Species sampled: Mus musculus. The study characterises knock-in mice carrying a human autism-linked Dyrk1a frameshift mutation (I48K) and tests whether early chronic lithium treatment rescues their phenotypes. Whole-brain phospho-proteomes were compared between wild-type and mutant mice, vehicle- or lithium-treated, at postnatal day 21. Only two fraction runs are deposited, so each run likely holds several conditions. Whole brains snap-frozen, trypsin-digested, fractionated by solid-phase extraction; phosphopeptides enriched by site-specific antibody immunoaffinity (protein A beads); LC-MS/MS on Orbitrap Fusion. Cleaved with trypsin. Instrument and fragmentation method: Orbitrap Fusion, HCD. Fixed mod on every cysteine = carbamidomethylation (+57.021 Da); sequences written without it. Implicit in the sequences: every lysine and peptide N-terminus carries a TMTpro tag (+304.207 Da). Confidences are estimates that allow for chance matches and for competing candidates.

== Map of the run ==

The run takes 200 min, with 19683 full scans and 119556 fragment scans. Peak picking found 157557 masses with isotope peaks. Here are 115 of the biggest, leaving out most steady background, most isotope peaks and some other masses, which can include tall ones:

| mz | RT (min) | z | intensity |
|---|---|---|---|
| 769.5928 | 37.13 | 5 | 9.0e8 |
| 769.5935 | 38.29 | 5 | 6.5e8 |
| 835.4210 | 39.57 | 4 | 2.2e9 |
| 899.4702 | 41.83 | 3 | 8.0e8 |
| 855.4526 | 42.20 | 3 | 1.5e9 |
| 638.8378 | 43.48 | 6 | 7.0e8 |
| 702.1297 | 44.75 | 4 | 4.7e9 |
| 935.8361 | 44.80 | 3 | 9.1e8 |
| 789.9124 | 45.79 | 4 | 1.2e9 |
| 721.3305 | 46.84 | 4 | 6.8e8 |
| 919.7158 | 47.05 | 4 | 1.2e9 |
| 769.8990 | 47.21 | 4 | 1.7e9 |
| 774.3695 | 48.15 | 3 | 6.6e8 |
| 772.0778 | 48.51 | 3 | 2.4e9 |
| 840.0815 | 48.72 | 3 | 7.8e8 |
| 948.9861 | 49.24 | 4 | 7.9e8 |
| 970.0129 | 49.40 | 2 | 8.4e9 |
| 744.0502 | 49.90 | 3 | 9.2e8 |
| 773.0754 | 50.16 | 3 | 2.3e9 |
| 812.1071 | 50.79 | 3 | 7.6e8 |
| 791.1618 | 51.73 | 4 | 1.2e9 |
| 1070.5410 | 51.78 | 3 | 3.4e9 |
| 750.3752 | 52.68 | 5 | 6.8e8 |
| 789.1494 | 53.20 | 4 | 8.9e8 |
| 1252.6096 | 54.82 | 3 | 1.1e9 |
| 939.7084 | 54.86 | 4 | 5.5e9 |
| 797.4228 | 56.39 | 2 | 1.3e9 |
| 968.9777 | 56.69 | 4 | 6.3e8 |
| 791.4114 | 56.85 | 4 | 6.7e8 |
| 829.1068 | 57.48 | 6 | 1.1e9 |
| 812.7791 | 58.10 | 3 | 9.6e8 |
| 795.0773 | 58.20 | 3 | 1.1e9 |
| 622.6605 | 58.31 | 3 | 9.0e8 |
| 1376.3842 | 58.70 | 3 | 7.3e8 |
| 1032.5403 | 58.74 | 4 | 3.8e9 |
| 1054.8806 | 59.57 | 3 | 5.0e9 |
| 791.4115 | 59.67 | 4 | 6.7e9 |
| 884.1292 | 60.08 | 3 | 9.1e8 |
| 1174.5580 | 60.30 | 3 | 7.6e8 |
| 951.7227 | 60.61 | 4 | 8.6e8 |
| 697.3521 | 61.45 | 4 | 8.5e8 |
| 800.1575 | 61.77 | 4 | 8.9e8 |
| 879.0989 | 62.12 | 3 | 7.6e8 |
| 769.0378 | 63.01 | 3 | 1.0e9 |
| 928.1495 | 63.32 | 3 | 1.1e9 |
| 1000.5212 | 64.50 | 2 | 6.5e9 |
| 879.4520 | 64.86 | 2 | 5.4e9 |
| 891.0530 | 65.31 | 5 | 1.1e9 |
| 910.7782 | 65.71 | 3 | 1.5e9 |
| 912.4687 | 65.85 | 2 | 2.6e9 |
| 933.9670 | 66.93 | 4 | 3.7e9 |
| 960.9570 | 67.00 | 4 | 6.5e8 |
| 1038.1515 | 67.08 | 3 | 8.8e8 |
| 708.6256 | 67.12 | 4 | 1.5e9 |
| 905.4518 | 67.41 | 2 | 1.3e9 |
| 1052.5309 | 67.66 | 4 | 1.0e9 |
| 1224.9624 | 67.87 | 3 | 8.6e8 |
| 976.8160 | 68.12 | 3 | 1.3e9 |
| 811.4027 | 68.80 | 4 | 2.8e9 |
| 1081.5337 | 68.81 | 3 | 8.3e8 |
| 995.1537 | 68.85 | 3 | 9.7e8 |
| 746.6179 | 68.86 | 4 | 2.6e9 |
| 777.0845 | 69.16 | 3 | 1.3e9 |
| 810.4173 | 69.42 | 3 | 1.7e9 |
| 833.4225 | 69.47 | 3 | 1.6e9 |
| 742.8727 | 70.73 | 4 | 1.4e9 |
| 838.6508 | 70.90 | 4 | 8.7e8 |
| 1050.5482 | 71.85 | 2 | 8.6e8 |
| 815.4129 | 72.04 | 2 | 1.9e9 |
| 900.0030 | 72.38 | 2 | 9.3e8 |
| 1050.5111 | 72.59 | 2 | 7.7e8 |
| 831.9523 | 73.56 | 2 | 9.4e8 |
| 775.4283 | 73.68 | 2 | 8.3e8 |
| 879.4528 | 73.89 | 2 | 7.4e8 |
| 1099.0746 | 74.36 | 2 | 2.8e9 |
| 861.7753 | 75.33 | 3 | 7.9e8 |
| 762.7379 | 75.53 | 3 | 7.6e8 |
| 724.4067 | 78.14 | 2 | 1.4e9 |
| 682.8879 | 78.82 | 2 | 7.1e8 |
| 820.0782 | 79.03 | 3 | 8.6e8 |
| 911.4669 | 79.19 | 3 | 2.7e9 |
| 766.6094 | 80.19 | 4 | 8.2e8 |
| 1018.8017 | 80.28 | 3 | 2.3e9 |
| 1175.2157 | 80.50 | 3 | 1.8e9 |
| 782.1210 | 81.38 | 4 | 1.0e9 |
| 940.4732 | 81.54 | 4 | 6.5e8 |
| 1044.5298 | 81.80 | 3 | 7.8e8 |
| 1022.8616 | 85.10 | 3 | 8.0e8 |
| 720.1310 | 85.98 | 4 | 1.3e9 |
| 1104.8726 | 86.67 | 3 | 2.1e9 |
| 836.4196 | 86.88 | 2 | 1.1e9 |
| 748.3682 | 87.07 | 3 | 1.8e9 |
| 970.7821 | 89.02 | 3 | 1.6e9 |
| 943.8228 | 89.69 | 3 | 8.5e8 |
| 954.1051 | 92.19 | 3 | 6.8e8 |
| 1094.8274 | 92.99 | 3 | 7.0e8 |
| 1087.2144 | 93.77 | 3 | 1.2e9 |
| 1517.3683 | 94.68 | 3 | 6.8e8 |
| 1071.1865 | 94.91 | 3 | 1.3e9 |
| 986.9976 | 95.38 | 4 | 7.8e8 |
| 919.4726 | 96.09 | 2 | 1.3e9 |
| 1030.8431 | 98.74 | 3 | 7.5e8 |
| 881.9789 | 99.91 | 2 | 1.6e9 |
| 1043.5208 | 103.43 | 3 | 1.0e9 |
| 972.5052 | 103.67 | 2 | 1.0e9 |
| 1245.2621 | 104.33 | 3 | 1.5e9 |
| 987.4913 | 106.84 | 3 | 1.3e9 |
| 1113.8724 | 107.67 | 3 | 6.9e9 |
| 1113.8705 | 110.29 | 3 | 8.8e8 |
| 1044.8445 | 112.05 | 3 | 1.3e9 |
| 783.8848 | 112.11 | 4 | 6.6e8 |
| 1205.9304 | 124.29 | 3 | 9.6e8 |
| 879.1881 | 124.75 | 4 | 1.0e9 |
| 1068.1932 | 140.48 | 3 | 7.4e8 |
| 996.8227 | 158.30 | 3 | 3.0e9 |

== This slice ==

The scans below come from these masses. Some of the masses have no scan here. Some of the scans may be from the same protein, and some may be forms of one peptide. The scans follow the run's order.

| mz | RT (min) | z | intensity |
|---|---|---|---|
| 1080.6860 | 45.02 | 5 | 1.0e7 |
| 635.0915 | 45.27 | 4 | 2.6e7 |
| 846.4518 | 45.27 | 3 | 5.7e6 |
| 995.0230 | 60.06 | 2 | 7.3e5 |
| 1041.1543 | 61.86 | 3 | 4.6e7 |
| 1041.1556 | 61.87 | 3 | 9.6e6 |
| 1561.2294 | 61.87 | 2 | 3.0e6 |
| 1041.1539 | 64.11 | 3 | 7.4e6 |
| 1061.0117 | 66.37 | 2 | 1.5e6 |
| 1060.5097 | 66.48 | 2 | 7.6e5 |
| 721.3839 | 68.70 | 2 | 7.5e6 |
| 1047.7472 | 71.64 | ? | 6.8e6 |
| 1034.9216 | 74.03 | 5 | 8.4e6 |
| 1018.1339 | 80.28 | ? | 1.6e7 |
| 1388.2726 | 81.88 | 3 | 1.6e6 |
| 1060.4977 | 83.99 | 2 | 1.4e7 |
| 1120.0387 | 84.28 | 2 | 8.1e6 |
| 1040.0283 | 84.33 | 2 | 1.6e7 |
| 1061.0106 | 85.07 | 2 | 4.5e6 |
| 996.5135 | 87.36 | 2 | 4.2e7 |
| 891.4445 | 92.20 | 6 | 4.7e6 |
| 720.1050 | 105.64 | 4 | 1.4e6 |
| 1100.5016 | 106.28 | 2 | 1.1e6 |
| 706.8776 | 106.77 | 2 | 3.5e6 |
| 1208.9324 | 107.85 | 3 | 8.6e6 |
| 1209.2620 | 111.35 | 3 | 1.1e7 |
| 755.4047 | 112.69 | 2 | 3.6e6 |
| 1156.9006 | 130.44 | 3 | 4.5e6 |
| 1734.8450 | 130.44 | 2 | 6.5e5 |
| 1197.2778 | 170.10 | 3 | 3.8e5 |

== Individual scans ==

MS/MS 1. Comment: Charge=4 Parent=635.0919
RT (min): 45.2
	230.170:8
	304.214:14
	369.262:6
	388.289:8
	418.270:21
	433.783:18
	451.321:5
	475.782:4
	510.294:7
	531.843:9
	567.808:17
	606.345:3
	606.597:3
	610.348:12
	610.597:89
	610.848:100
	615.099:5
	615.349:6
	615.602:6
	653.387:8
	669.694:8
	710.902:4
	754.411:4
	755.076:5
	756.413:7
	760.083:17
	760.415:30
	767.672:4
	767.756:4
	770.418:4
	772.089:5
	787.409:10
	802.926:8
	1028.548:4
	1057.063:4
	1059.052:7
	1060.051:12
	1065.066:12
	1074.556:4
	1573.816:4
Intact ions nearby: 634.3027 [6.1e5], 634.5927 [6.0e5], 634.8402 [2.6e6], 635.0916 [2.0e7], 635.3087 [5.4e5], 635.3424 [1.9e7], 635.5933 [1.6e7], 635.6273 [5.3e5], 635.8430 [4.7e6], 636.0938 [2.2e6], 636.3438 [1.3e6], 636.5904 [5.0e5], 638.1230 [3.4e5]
Labelled peaks: y1 = 451.32, y2^2+ = 304.21, y4^2+ = 418.27, y5^2+ = 475.78, b1^2+ = 369.26, b2^2+ = 433.78, b4^2+ = 531.84, b6^2+ = 653.39, b7^2+ = 710.90, y6-H3PO4^2+ = 510.29, y7-H3PO4^2+ = 567.81, y11-H3PO4 = 1573.82, y11-H3PO4^2+ = 787.41, b9-H3PO4^2+ = 802.93, precursor-H3PO4^4+ = 610.60, precursor-H3PO4^4+ M+1 = 610.85
Sequences that fit:
#1 KEPVQDDS(ph)DLDRK - 0.99

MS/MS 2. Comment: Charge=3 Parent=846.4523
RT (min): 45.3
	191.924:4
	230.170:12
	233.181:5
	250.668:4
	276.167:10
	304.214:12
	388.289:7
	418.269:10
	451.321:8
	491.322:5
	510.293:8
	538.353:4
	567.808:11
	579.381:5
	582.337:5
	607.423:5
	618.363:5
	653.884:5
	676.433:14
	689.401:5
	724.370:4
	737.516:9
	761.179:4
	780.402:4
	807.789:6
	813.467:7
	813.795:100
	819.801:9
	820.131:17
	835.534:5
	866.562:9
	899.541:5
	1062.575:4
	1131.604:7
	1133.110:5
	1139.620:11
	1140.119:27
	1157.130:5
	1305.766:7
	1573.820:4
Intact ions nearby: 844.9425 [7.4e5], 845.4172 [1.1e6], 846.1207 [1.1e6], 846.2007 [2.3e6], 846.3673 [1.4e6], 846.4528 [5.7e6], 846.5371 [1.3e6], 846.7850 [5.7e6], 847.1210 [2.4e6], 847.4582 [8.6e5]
Same neutral mass as scan 1, at another charge and at about the same time. The peaks in common include scan 1's y1, y2^2+ and y4^2+.
Labelled peaks: y1 = 451.32, y2 = 607.42, y2^2+ = 304.21, y4 = 835.53, y4^2+ = 418.27, b1 = 737.52, b2 = 866.56, b6 = 1305.77, y6-H3PO4^2+ = 510.29, y7-H3PO4^2+ = 567.81, y11-H3PO4 = 1573.82, precursor-H3PO4^3+ = 813.80
Sequences that fit:
#1 KEPVQDDS(ph)DLDRK - 0.99

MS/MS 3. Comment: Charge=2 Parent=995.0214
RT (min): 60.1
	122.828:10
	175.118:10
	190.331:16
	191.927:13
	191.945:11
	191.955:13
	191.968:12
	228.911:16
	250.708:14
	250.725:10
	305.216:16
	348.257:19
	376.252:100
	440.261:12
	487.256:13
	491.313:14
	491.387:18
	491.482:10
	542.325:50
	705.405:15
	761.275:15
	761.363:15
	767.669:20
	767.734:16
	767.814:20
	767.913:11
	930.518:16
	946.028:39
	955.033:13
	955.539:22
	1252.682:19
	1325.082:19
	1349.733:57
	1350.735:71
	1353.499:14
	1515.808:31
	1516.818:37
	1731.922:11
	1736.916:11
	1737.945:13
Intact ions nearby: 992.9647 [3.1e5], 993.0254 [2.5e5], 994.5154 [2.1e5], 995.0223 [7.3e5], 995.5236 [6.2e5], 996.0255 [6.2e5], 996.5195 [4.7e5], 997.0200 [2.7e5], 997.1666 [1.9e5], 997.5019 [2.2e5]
Labelled peaks: y1 = 175.12, y4 = 440.26, y7 = 705.41, y9 = 930.52, y12 = 1252.68, y13 = 1349.73, b1 = 376.25, y15-H3PO4 = 1515.81, b3-H3PO4 = 542.33, a1 = 348.26, precursor-H3PO4^2+ = 946.03, intact tag = 305.22, y13 M+1 = 1350.74, y15-H3PO4 M+1 = 1516.82
Sequences that fit:
#1 APS(ph)PPPQPQPPAPPAR - 0.90

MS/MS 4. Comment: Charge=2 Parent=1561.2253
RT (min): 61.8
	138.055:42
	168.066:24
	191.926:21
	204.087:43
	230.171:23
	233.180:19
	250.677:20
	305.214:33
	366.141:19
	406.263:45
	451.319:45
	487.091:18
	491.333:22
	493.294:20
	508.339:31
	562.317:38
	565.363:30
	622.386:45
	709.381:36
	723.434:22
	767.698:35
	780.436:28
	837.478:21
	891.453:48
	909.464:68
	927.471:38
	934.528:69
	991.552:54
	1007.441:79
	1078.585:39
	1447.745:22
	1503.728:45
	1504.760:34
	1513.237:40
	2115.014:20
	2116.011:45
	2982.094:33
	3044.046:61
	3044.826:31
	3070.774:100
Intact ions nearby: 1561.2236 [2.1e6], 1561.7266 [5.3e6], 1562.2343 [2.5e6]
Labelled peaks: y1 = 451.32, y2 = 508.34, y3 = 565.36, y4 = 622.39, y5 = 723.43, y7 = 837.48, y8 = 934.53, y9 = 991.55, y10 = 1078.59, y15 = 1447.75, y16 = 1504.76, y26 = 2115.01, b1 = 406.26, b2 = 493.29, b6 = 1007.44, b3-H3PO4 = 562.32, b4-H3PO4 = 709.38, b6-H3PO4 = 909.46, intact tag = 305.21, y26 M+1 = 2116.01
Sequences that fit:
#1 TSS(ph)FAEPGGGGGGGGGGPGGSASGPGGTGGGK - 0.98

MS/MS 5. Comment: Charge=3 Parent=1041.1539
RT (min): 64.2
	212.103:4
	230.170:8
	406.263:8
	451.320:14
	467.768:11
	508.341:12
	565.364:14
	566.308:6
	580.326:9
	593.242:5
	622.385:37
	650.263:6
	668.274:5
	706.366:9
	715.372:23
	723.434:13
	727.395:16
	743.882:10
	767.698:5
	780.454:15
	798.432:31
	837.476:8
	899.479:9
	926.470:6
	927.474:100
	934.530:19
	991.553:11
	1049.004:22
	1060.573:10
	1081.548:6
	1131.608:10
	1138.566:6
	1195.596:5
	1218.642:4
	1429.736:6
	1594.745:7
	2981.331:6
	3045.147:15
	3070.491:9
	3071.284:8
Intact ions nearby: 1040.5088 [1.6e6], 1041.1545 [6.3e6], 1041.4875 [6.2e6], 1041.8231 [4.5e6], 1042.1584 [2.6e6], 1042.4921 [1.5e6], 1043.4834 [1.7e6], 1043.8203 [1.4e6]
Same neutral mass as scan 4, at another charge, but 2 min later. A modification may sit on another residue here, which would move the fragments between the two sites. Shared peaks include scan 4's y1, y2, y3, y4, y5, y7, y8 and y9.
Labelled peaks: y1 = 451.32, y2 = 508.34, y3 = 565.36, y4 = 622.39, y5 = 723.43, y6 = 780.45, y7 = 837.48, y8 = 934.53, y8^2+ = 467.77, y9 = 991.55, b1 = 406.26, b3 = 580.33, b4 = 727.40, b5 = 798.43, b6 = 927.47, b8 = 1081.55, b9 = 1138.57, b10 = 1195.60, b17 = 1594.75, y10-H3PO4 = 1060.57, y11-H3PO4 = 1131.61, y11-H3PO4^2+ = 566.31, y12-H3PO4 = 1218.64, y15-H3PO4 = 1429.74, y15-H3PO4^2+ = 715.37, y16-H3PO4^2+ = 743.88, y26-H3PO4^2+ = 1049.00, a6 = 899.48, internal PGG = 212.10
Sequences that fit:
#1 TSSFAEPGGGGGGGGGGPGGSAS(ph)GPGGTGGGK - 0.98

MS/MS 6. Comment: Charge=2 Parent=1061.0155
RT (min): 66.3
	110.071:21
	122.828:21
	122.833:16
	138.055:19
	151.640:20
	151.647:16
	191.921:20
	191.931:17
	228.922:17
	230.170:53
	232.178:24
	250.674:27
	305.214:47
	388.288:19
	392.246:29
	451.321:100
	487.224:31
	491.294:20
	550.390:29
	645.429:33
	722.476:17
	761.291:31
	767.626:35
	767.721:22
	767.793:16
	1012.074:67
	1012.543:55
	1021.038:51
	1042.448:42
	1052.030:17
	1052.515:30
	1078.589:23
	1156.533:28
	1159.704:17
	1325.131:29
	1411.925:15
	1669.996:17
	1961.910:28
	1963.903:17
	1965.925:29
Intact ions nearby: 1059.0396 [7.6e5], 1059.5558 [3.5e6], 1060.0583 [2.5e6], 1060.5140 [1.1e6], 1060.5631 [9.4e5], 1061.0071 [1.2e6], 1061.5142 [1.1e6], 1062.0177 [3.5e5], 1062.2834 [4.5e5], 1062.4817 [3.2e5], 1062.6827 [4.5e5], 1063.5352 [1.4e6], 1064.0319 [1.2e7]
Labelled peaks: y1 = 451.32, y2 = 550.39, y4 = 722.48, y6 = 1078.59, b1 = 392.25, b7 = 1042.45, intact tag = 305.21
Sequences that fit:
#1 SSSSCNDLY(ph)ATVK with an M+1 precursor - 0.80

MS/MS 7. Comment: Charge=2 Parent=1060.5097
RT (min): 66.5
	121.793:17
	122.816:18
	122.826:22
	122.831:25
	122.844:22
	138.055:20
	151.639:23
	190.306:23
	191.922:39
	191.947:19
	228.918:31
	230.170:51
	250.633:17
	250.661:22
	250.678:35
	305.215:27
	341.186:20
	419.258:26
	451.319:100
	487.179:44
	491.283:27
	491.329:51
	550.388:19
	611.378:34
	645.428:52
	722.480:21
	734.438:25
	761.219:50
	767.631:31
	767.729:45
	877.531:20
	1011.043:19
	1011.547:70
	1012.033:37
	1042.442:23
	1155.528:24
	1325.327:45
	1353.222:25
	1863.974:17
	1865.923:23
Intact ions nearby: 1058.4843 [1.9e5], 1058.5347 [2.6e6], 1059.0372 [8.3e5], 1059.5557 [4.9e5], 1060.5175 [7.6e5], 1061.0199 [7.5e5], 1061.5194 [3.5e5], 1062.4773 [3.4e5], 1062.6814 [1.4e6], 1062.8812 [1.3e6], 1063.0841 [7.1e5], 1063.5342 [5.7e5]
Labelled peaks: y1 = 451.32, y2 = 550.39, y4 = 722.48, b7 = 1042.44, b8 = 1155.53, intact tag = 305.22
Sequences that fit:
#1 SSSSCNDLY(ph)ATVK - 0.75
#2 SSSSCNDLYAT(ph)VK - 0.10
Localization is not certain.

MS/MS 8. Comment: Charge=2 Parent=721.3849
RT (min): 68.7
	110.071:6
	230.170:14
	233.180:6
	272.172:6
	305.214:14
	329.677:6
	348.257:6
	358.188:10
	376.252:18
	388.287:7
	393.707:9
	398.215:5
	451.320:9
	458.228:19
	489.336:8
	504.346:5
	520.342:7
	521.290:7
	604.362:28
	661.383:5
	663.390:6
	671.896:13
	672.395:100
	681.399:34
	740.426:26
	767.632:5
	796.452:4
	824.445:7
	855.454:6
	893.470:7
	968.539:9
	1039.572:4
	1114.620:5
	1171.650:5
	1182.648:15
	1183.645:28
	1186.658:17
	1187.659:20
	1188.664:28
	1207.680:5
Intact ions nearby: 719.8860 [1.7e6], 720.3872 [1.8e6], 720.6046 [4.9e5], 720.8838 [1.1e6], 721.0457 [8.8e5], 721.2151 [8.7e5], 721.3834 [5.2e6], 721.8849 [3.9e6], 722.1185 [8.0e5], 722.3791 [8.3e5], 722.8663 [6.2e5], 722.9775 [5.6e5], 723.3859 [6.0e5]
Labelled peaks: y1 = 451.32, b1 = 376.25, b2 = 489.34, b3 = 604.36, b4 = 661.38, b5 = 824.45, y2-H3PO4 = 520.34, y4-H3PO4 = 740.43, y5-H3PO4 = 855.45, y6-H3PO4 = 968.54, b6-H3PO4 = 893.47, a1 = 348.26, a5 = 796.45, precursor-H3PO4^2+ = 672.40, intact tag = 305.21
Sequences that fit:
#1 ALDGYS(ph)K - 0.99

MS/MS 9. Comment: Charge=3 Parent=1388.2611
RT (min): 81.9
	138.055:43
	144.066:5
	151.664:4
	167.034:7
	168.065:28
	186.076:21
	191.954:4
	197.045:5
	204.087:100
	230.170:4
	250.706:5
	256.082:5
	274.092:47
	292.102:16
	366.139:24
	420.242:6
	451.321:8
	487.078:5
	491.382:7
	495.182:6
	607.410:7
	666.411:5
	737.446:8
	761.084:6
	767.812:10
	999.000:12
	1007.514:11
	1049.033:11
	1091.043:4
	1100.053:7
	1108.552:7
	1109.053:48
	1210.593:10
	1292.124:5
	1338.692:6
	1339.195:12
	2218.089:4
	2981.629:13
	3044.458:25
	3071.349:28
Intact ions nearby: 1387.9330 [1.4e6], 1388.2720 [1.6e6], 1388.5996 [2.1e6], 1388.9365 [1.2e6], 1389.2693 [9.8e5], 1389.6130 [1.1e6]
Labelled peaks: y1 = 451.32, y3 = 666.41, y4 = 737.45, b1 = 420.24, HexNAc fragment oxonium = 138.06, HexNAc fragment oxonium = 144.07, HexNAc-2H2O oxonium = 168.07, HexNAc-H2O oxonium = 186.08, HexNAc oxonium = 204.09, NeuAc-H2O oxonium = 274.09, NeuAc oxonium = 292.10, HexHexNAc oxonium = 366.14, Y0^2+ = 1007.51, Y1^2+ = 1109.05, Y2^2+ = 1210.59
Sequences that fit:
#1 DYGNYTCVATNK with an N-glycan of about 2148 Da, composition not settled, taking the precursor as the M+1 isotope peak - 0.90

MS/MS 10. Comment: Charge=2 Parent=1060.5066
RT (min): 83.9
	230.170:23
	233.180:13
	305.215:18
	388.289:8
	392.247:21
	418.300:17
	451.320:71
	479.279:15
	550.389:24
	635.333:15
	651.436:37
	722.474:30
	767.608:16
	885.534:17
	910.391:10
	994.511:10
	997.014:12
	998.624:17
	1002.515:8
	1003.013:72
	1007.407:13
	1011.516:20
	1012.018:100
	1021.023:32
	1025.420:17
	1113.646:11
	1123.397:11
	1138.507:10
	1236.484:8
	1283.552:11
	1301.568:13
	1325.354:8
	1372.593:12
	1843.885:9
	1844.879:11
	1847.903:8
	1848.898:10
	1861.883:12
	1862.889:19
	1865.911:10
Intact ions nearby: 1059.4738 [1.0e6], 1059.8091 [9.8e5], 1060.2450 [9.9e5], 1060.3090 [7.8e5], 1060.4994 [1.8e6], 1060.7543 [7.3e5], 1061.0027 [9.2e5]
Labelled peaks: y1 = 451.32, y2 = 550.39, y3 = 651.44, y4 = 722.47, y5 = 885.53, y6 = 998.62, y7 = 1113.65, b1 = 392.25, b2 = 479.28, b4-H3PO4 = 635.33, intact tag = 305.22
Sequences that fit:
#1 SSS(ph)SCNDLYATVK - 0.45
#2 SSSS(ph)CNDLYATVK - 0.40
Localization is not certain.

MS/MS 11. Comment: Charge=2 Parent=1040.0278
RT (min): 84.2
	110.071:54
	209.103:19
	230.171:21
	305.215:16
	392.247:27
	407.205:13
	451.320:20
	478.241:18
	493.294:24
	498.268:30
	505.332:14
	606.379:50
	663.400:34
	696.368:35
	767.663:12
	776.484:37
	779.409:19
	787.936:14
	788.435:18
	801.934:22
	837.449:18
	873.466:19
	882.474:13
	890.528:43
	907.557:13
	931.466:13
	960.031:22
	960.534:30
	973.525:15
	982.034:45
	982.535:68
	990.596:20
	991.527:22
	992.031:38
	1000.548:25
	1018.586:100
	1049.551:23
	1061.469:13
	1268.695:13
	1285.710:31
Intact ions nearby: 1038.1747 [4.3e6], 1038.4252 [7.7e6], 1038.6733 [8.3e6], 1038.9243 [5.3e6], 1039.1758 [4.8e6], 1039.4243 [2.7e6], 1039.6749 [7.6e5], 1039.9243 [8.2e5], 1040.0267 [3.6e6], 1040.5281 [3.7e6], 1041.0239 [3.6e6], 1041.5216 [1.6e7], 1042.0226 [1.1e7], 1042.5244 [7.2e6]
Labelled peaks: y5 = 498.27, y7 = 696.37, y10 = 1061.47, b1 = 392.25, b2 = 493.29, b3 = 606.38, b4 = 663.40, b5 = 776.48, b6 = 890.53, b7 = 1018.59, y8-H3PO4 = 779.41, b10-H3PO4 = 1285.71, a7 = 990.60, internal HA = 209.10, internal PTHA = 407.21, internal PTHAA = 478.24, immonium H = 110.07, intact tag = 305.22
Sequences that fit:
#1 STIGLNQPST(ph)PTHAASI - 0.90
#2 STIGLNQPS(ph)TPTHAASI - 0.05
Localization is not certain.

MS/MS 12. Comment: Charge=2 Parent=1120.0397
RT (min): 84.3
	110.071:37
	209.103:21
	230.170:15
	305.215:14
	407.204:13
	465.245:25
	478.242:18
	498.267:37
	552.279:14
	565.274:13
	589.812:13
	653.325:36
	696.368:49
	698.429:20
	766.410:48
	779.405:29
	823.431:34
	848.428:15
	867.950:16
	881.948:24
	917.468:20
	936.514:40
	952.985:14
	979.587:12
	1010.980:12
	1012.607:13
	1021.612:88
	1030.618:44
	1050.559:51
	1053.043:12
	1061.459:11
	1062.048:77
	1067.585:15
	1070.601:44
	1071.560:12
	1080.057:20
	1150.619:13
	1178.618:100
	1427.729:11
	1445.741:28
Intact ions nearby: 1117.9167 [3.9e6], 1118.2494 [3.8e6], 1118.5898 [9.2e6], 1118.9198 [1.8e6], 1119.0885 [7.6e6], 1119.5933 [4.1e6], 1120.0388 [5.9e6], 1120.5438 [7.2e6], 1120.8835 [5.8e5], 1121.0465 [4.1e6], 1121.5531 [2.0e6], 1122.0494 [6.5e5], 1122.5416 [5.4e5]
Against scan 11, the neutral mass is about 160.02 Da heavier. Recurring here: that scan's y5, y7 and y10. Moved by the same mass: scan 11's b1 to 552.28 (b2 here), b2 to 653.33 (b3 here), b3 to 766.41 (b4 here), b4 to 823.43 (b5 here), b5 to 936.51 (b6 here).
Labelled peaks: y5 = 498.27, y7 = 696.37, y10 = 1061.46, b1 = 465.25, b2 = 552.28, b3 = 653.33, b4 = 766.41, b5 = 823.43, b6 = 936.51, b7 = 1050.56, b8 = 1178.62, b16^2+ = 1010.98, y8-H3PO4 = 779.41, b11-H3PO4 = 1445.74, a8 = 1150.62, internal HA = 209.10, internal PTHA = 407.20, internal PTHAA = 478.24, internal PTHAAS = 565.27, immonium H = 110.07, intact tag = 305.22
Sequences that fit:
#1 CSTIGLNQPST(ph)PTHAASI - 0.90
#2 CSTIGLNQPS(ph)TPTHAASI - 0.10
Localization is not certain.

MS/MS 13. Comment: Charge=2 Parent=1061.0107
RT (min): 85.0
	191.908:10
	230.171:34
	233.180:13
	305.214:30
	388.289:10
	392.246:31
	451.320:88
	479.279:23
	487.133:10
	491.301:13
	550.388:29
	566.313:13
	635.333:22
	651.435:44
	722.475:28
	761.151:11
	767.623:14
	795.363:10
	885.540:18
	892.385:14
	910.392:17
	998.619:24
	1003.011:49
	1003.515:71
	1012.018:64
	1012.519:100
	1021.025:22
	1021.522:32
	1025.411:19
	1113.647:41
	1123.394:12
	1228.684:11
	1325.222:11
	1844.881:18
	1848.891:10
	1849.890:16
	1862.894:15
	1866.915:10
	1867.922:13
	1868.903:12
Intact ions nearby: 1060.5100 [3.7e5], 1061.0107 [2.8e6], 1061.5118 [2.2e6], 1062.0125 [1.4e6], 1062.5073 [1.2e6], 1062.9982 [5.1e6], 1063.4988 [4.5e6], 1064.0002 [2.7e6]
Labelled peaks: y1 = 451.32, y2 = 550.39, y3 = 651.44, y4 = 722.48, y5 = 885.54, y6 = 998.62, y7 = 1113.65, y8 = 1228.68, b1 = 392.25, b2 = 479.28, b3 = 566.31, b7 = 1123.39, y6-NH3^2+ = 491.30, b4-H3PO4 = 635.33, b5-H3PO4 = 795.36, b6-H3PO4 = 910.39, b7-H3PO4 = 1025.41, precursor-H3PO4^2+ = 1012.02, intact tag = 305.21, precursor-H3PO4^2+ M+1 = 1012.52
Sequences that fit:
#1 SSSS(ph)CN(deam)DLYATVK - 0.90

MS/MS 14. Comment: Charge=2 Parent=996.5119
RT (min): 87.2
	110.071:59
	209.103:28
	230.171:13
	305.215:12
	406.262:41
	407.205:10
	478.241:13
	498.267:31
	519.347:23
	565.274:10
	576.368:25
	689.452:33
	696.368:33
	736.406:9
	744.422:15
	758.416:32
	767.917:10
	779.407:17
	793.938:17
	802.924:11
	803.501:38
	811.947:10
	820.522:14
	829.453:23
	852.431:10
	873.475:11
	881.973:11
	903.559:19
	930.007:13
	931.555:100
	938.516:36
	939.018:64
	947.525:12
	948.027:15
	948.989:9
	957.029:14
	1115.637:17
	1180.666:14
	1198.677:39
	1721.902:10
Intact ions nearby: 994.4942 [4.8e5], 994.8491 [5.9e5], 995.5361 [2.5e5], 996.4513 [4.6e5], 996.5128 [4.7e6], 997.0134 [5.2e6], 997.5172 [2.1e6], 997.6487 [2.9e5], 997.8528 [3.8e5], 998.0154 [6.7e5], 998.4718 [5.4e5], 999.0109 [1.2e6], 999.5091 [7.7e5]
Relative to scan 11, the neutral mass is about 87.03 Da lighter. Recurring here: scan 11's y5 and y7. Shifted by that mass: scan 11's b2 to 406.26 (b1 here), b3 to 519.35 (b2 here), b4 to 576.37 (b3 here), b5 to 689.45 (b4 here), b6 to 803.50 (b5 here).
Labelled peaks: y5 = 498.27, y7 = 696.37, b1 = 406.26, b2 = 519.35, b3 = 576.37, b4 = 689.45, b5 = 803.50, b6 = 931.56, b8 = 1115.64, y8-H3PO4 = 779.41, b9-H3PO4 = 1198.68, b15-H3PO4^2+ = 881.97, a6 = 903.56, precursor-H3PO4^2+ = 947.53, internal HA = 209.10, internal PTHA = 407.21, internal PTHAA = 478.24, internal PTHAAS = 565.27, immonium H = 110.07, intact tag = 305.22, precursor-H3PO4^2+ M+1 = 948.03
Sequences that fit:
#1 TIGLNQPST(ph)PTHAASI - 0.98

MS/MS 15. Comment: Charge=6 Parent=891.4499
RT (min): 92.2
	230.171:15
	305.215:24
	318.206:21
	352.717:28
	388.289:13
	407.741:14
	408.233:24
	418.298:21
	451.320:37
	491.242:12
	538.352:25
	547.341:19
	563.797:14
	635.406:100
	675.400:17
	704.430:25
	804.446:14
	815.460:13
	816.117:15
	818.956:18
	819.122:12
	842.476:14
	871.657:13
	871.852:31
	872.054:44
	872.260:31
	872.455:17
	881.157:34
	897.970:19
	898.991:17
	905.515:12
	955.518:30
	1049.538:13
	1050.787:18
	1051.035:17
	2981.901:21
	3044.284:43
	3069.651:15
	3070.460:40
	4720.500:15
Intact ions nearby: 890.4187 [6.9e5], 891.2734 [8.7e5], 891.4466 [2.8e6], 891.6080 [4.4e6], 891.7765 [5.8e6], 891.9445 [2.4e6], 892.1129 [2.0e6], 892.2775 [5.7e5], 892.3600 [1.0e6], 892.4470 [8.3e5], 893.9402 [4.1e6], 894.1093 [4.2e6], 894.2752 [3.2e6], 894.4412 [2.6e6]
Labelled peaks: y1 = 451.32, y2 = 538.35, y3 = 635.41, y3^2+ = 318.21, b1 = 418.30, y4-H3PO4 = 704.43, y4-H3PO4^2+ = 352.72, intact tag = 305.22
Sequences that fit:
#1 LFHFSKESVYAIPTM(ox)AFSFLCHTSVLPIYCELQS(ph)PSK - 0.60

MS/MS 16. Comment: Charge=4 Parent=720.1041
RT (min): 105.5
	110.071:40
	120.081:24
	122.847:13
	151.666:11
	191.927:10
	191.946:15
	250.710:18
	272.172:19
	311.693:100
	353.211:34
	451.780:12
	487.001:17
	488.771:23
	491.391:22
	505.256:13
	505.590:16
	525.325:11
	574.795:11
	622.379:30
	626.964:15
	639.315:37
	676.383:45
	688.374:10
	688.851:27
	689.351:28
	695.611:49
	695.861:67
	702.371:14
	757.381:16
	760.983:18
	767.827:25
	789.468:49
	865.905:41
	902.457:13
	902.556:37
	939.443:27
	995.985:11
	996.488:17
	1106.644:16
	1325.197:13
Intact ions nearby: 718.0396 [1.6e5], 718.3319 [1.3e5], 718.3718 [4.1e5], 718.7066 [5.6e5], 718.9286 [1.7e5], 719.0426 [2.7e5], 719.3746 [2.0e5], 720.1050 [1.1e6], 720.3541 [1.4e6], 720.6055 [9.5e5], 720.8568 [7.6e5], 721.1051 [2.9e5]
Labelled peaks: y2 = 272.17, y4 = 525.33, y5 = 622.38, y5^2+ = 311.69, b3 = 676.38, b4 = 789.47, b5 = 902.56, b7 = 1106.64, b9^2+ = 702.37, b13^2+ = 902.46, y6-H3PO4^2+ = 353.21, y9-H3PO4^2+ = 488.77, y11-H3PO4^2+ = 574.80, y12-H3PO4^2+ = 639.32, y13-H3PO4^2+ = 688.85, y14-H3PO4^2+ = 757.38, y16-H3PO4^2+ = 865.91, y17-H3PO4^2+ = 939.44, y18-H3PO4^2+ = 995.99, precursor-H3PO4^4+ = 695.61, immonium H = 110.07, immonium F = 120.08, y13-H3PO4^2+ M+1 = 689.35, precursor-H3PO4^4+ M+1 = 695.86, y18-H3PO4^2+ M+1 = 996.49
Sequences that fit:
#1 ELELLFGCHVEGDAAET(ph)PPRPR - 0.99

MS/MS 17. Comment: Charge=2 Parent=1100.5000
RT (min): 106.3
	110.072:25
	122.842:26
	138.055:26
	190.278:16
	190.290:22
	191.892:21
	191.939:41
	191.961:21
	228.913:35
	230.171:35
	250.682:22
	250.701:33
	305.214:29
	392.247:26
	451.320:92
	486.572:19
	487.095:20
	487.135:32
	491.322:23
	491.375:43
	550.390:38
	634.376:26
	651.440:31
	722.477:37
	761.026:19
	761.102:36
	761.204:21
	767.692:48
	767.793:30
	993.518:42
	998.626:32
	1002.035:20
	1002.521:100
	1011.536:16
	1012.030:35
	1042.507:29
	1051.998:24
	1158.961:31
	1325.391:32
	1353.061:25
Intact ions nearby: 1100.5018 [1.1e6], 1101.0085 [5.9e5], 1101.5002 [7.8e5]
Labelled peaks: y1 = 451.32, y2 = 550.39, y3 = 651.44, y4 = 722.48, y6 = 998.63, b1 = 392.25, intact tag = 305.21
Sequences that fit:
#1 SSS(ph)S(ph)CNDLYATVK - 0.35
#2 SS(ph)SS(ph)CNDLYATVK - 0.30
#3 SS(ph)S(ph)SCNDLYATVK - 0.30
Localization is not certain.

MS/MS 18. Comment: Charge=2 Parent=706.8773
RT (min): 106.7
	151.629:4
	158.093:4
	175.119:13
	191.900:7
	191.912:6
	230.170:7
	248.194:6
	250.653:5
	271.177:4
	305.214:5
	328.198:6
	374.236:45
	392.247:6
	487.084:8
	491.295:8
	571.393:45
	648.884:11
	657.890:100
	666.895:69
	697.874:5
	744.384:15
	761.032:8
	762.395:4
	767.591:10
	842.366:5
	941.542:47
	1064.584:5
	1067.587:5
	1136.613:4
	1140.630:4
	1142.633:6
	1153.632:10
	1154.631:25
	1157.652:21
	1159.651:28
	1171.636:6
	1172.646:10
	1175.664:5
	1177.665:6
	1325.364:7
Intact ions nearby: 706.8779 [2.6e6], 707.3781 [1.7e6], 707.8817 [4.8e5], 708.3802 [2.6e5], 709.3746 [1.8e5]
Labelled peaks: y1 = 175.12, y5 = 571.39, y9 = 941.54, b5 = 842.37, y1-NH3 = 158.09, y2-NH3 = 271.18, y3-NH3 = 328.20, b5-H3PO4 = 744.38, precursor-H3PO4^2+ = 657.89, precursor-H2O^2+ = 697.87, intact tag = 305.21
Sequences that fit:
#1 S(ph)PSADLLGLR - 0.75

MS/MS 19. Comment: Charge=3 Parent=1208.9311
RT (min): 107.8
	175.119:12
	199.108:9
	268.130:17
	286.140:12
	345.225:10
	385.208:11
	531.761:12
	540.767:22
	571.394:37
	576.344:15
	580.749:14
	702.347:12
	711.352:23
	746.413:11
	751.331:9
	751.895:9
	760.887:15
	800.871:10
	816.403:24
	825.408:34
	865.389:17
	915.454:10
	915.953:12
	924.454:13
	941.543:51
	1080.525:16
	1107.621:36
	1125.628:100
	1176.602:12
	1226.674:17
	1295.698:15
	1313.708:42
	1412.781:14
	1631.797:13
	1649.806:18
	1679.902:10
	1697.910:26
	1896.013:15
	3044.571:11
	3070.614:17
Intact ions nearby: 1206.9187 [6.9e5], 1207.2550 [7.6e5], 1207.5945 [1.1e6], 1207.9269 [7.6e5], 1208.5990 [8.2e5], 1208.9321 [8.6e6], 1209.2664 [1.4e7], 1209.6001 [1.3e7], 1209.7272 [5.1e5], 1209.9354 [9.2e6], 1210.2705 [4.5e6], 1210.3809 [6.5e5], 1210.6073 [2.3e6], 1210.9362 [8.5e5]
Labelled peaks: y1 = 175.12, y3 = 345.23, y5 = 571.39, y9 = 941.54, y11 = 1125.63, y12 = 1226.67, y13 = 1313.71, y14 = 1412.78, y17 = 1697.91, y19 = 1896.01, y24^2+ = 1176.60, b2 = 576.34, b7^2+ = 580.75, b11^2+ = 751.33, b12^2+ = 800.87, b13^2+ = 865.39, y11-H2O = 1107.62, y13-H2O = 1295.70, y17-H2O = 1679.90, b4-H3PO4 = 746.41, b7-H3PO4^2+ = 531.76, b11-H3PO4^2+ = 702.35, b13-H3PO4 = 1631.80, b13-H3PO4^2+ = 816.40, b15-H3PO4^2+ = 915.45, internal PT = 199.11, internal GVE-H2O = 268.13, internal GVE = 286.14, internal PSTV = 385.21, b15-H3PO4^2+ M+1 = 915.95
Sequences that fit:
#1 RDTS(ph)SNDINGGVEPTPSTVSTPSPSADLLGLR - 0.55
#2 RDTSS(ph)NDINGGVEPTPSTVSTPSPSADLLGLR - 0.30
#3 RDT(ph)SSNDINGGVEPTPSTVSTPSPSADLLGLR - 0.15
Localization is not certain.

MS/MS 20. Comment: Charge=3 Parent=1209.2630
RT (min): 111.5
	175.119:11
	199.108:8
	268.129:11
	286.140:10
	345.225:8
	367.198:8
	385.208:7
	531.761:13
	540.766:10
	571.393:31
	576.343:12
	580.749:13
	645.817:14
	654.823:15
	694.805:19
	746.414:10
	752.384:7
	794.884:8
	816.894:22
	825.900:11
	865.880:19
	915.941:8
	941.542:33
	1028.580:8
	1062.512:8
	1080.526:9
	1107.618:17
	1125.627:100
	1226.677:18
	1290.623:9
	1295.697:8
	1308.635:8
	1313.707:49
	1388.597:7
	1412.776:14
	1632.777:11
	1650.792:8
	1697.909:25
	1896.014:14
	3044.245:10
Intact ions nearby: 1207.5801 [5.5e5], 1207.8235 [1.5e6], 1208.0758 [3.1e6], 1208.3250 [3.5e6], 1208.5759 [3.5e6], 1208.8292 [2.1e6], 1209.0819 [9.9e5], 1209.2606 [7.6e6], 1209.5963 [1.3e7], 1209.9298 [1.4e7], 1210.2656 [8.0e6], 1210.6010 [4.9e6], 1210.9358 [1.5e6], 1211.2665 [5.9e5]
Labelled peaks: y1 = 175.12, y3 = 345.23, y5 = 571.39, y9 = 941.54, y10 = 1028.58, y11 = 1125.63, y12 = 1226.68, y13 = 1313.71, y14 = 1412.78, y17 = 1697.91, y19 = 1896.01, b2 = 576.34, b7^2+ = 580.75, b9 = 1388.60, b9^2+ = 694.81, b13^2+ = 865.88, y11-H2O = 1107.62, y13-H2O = 1295.70, b4-H3PO4 = 746.41, b7-H3PO4 = 1062.51, b7-H3PO4^2+ = 531.76, b9-H3PO4 = 1290.62, b9-H3PO4^2+ = 645.82, b13-H3PO4 = 1632.78, b13-H3PO4^2+ = 816.89, b15-H3PO4^2+ = 915.94, internal PT = 199.11, internal IN(deam)G = 286.14, internal PSTV = 385.21
Sequences that fit:
#1 RDTS(ph)SNDIN(deam)GGVEPTPSTVSTPSPSADLLGLR - 0.90

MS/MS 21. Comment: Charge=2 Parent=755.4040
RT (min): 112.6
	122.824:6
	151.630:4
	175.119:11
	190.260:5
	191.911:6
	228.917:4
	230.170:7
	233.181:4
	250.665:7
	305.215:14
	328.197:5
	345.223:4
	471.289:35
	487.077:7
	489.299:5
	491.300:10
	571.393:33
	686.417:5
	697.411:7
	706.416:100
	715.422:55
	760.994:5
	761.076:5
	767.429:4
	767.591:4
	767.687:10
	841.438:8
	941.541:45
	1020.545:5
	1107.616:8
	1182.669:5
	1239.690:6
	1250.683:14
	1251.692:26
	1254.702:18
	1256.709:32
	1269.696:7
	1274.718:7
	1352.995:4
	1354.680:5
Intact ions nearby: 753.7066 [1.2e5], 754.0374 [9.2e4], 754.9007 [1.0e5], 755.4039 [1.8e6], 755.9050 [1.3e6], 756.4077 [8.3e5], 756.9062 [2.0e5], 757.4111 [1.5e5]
Relative to scan 20, the neutral mass is about 2115.97 Da lighter. Recurring here: scan 20's y1, y3, y5 and y9.
Labelled peaks: y1 = 175.12, y3 = 345.22, y5 = 571.39, y6 = 686.42, y9 = 941.54, y3-NH3 = 328.20, b2-H3PO4 = 471.29, b6-H3PO4 = 841.44, precursor-H3PO4^2+ = 706.42, intact tag = 305.22
Sequences that fit:
#1 PS(ph)PSADLLGLR - 0.98

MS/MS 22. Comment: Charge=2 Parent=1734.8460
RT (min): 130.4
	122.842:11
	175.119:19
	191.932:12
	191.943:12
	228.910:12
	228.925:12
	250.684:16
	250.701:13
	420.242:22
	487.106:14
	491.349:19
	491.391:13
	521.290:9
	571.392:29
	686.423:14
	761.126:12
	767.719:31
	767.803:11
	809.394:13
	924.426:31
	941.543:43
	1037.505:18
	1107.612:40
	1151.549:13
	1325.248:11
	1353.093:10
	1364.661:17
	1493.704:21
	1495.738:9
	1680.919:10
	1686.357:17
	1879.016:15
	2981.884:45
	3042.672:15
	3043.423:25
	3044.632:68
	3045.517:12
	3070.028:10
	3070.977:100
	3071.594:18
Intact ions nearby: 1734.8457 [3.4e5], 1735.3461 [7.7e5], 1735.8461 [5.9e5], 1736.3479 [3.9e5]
Compared with scan 21, this peptide measures about 1958.88 Da heavier. Recurring here: that scan's y1, y5, y6 and y9.
Labelled peaks: y1 = 175.12, y5 = 571.39, y6 = 686.42, y9 = 941.54, b1 = 420.24, b2 = 521.29, b5 = 809.39, b6 = 924.43, b7 = 1037.51, b8 = 1151.55, b11 = 1364.66, b12 = 1493.70, y11-H3PO4 = 1107.61
Sequences that fit:
#1 DTSSNDINGGVEPTPSTVSTPS(ph)PSADLLGLR - 0.85

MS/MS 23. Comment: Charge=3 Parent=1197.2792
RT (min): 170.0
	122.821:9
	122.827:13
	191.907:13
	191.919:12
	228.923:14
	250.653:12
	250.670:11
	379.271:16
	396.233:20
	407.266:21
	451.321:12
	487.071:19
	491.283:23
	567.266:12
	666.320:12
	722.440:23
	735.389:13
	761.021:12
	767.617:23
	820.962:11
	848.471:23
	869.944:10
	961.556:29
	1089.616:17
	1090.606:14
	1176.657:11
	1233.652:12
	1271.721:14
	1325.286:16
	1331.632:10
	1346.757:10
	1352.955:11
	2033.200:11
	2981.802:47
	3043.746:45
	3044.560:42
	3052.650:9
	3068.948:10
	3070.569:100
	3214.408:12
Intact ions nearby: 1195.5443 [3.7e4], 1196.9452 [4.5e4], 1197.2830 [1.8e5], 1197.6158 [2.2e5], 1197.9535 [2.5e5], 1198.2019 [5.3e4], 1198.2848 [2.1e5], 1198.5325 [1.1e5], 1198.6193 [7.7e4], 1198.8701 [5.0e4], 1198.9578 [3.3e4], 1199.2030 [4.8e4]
Labelled peaks: y1 = 451.32, y4 = 722.44, y7^2+ = 567.27, y9 = 1331.63, y9^2+ = 666.32, b4 = 735.39, b5 = 848.47, b6 = 961.56, b7 = 1089.62, b8 = 1176.66, b10 = 1346.76, y5-H3PO4^2+ = 396.23, y9-H3PO4 = 1233.65, b9-H2O = 1271.72, internal PPLV = 407.27
Sequences that fit:
#1 ETEALLQSIGIS(ph)PEPPLVPTPM(ox)S(ph)PSSK - 0.85

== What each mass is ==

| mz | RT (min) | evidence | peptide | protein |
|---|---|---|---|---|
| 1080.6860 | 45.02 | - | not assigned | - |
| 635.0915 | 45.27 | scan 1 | KEPVQDDS(ph)DLDRK | Dync1i1 |
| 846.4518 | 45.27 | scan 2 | KEPVQDDS(ph)DLDRK | Dync1i1 |
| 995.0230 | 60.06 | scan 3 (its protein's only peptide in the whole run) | APS(ph)PPPQPQPPAPPAR | Plekhg2 (rests on one peptide) |
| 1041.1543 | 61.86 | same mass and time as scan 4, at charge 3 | TSS(ph)FAEPGGGGGGGGGGPGGSASGPGGTGGGK | Gsk3a |
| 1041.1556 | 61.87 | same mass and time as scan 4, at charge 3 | TSS(ph)FAEPGGGGGGGGGGPGGSASGPGGTGGGK | Gsk3a |
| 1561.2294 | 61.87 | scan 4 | TSS(ph)FAEPGGGGGGGGGGPGGSASGPGGTGGGK | Gsk3a |
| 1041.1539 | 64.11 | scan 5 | TSSFAEPGGGGGGGGGGPGGSAS(ph)GPGGTGGGK | Gsk3a |
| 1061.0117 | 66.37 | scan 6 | SSSSCNDLY(ph)ATVK with an M+1 precursor (uncertain) | Pag1, if the peptide is right |
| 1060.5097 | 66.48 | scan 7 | SSSSCNDLY(ph)ATVK (site uncertain) | Pag1 |
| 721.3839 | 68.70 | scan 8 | ALDGYS(ph)K | Ap2a1 (or a close relative) |
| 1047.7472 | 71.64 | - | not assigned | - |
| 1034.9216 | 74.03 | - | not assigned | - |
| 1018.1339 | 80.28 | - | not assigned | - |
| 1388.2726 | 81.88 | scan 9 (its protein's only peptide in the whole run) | DYGNYTCVATNK, glycosylated (about 2148 Da of glycan, composition uncertain), taking the precursor as the M+1 isotope peak | Opcml (rests on one peptide) |
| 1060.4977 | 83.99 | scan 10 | SSS(ph)SCNDLYATVK (site uncertain) | Pag1 |
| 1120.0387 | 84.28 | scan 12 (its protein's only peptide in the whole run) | CSTIGLNQPST(ph)PTHAASI (site uncertain) | Map2k1 (rests on one peptide) |
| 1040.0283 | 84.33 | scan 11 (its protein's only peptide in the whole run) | STIGLNQPST(ph)PTHAASI (site uncertain) | Map2k1 (rests on one peptide) |
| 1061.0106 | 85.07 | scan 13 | SSSS(ph)CN(deam)DLYATVK | Pag1 |
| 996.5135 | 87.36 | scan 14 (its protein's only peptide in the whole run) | TIGLNQPST(ph)PTHAASI | Map2k1 (rests on one peptide) |
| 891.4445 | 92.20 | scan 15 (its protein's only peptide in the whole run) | LFHFSKESVYAIPTM(ox)AFSFLCHTSVLPIYCELQS(ph)PSK (uncertain) | Slc38a6, if the peptide is right (rests on one peptide) |
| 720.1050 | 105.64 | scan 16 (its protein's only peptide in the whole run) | ELELLFGCHVEGDAAET(ph)PPRPR | Map2k1 (rests on one peptide) |
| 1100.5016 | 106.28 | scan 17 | SSS(ph)S(ph)CNDLYATVK (site uncertain) | Pag1 |
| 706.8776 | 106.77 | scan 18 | S(ph)PSADLLGLR (uncertain) | Ap2a1, if the peptide is right |
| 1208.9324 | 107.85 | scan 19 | RDTS(ph)SNDINGGVEPTPSTVSTPSPSADLLGLR (site uncertain) | Ap2a1 |
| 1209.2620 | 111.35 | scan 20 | RDTS(ph)SNDIN(deam)GGVEPTPSTVSTPSPSADLLGLR | Ap2a1 |
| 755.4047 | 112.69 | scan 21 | PS(ph)PSADLLGLR | Ap2a1 |
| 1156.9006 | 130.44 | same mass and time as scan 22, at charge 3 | DTSSNDINGGVEPTPSTVSTPS(ph)PSADLLGLR | Ap2a1 |
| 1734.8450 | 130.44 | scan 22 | DTSSNDINGGVEPTPSTVSTPS(ph)PSADLLGLR | Ap2a1 |
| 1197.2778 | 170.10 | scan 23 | ETEALLQSIGIS(ph)PEPPLVPTPM(ox)S(ph)PSSK | Dync1i1 |

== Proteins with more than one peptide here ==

- Scans 1, 2 and 23: 2 peptides of Cytoplasmic dynein 1 intermediate chain 1 (Dync1i1, O88485). These scans cover residues 43-55 and 58-84 of its 628 residues.
- Scans 8, 19, 20, 21 and 22: 4 peptides of AP-2 complex subunit alpha-1 (Ap2a1, P17426). These scans cover residues 49-55 and 633-664 of its 977 residues. 1 of the peptides could also come from a close relative. Scan 18 may belong here too.
- Scans 11, 12, 14 and 16: 4 peptides of Dual specificity mitogen-activated protein kinase kinase 1 (Map2k1, P31938). These scans cover residues 270-291 and 376-393 of its 393 residues.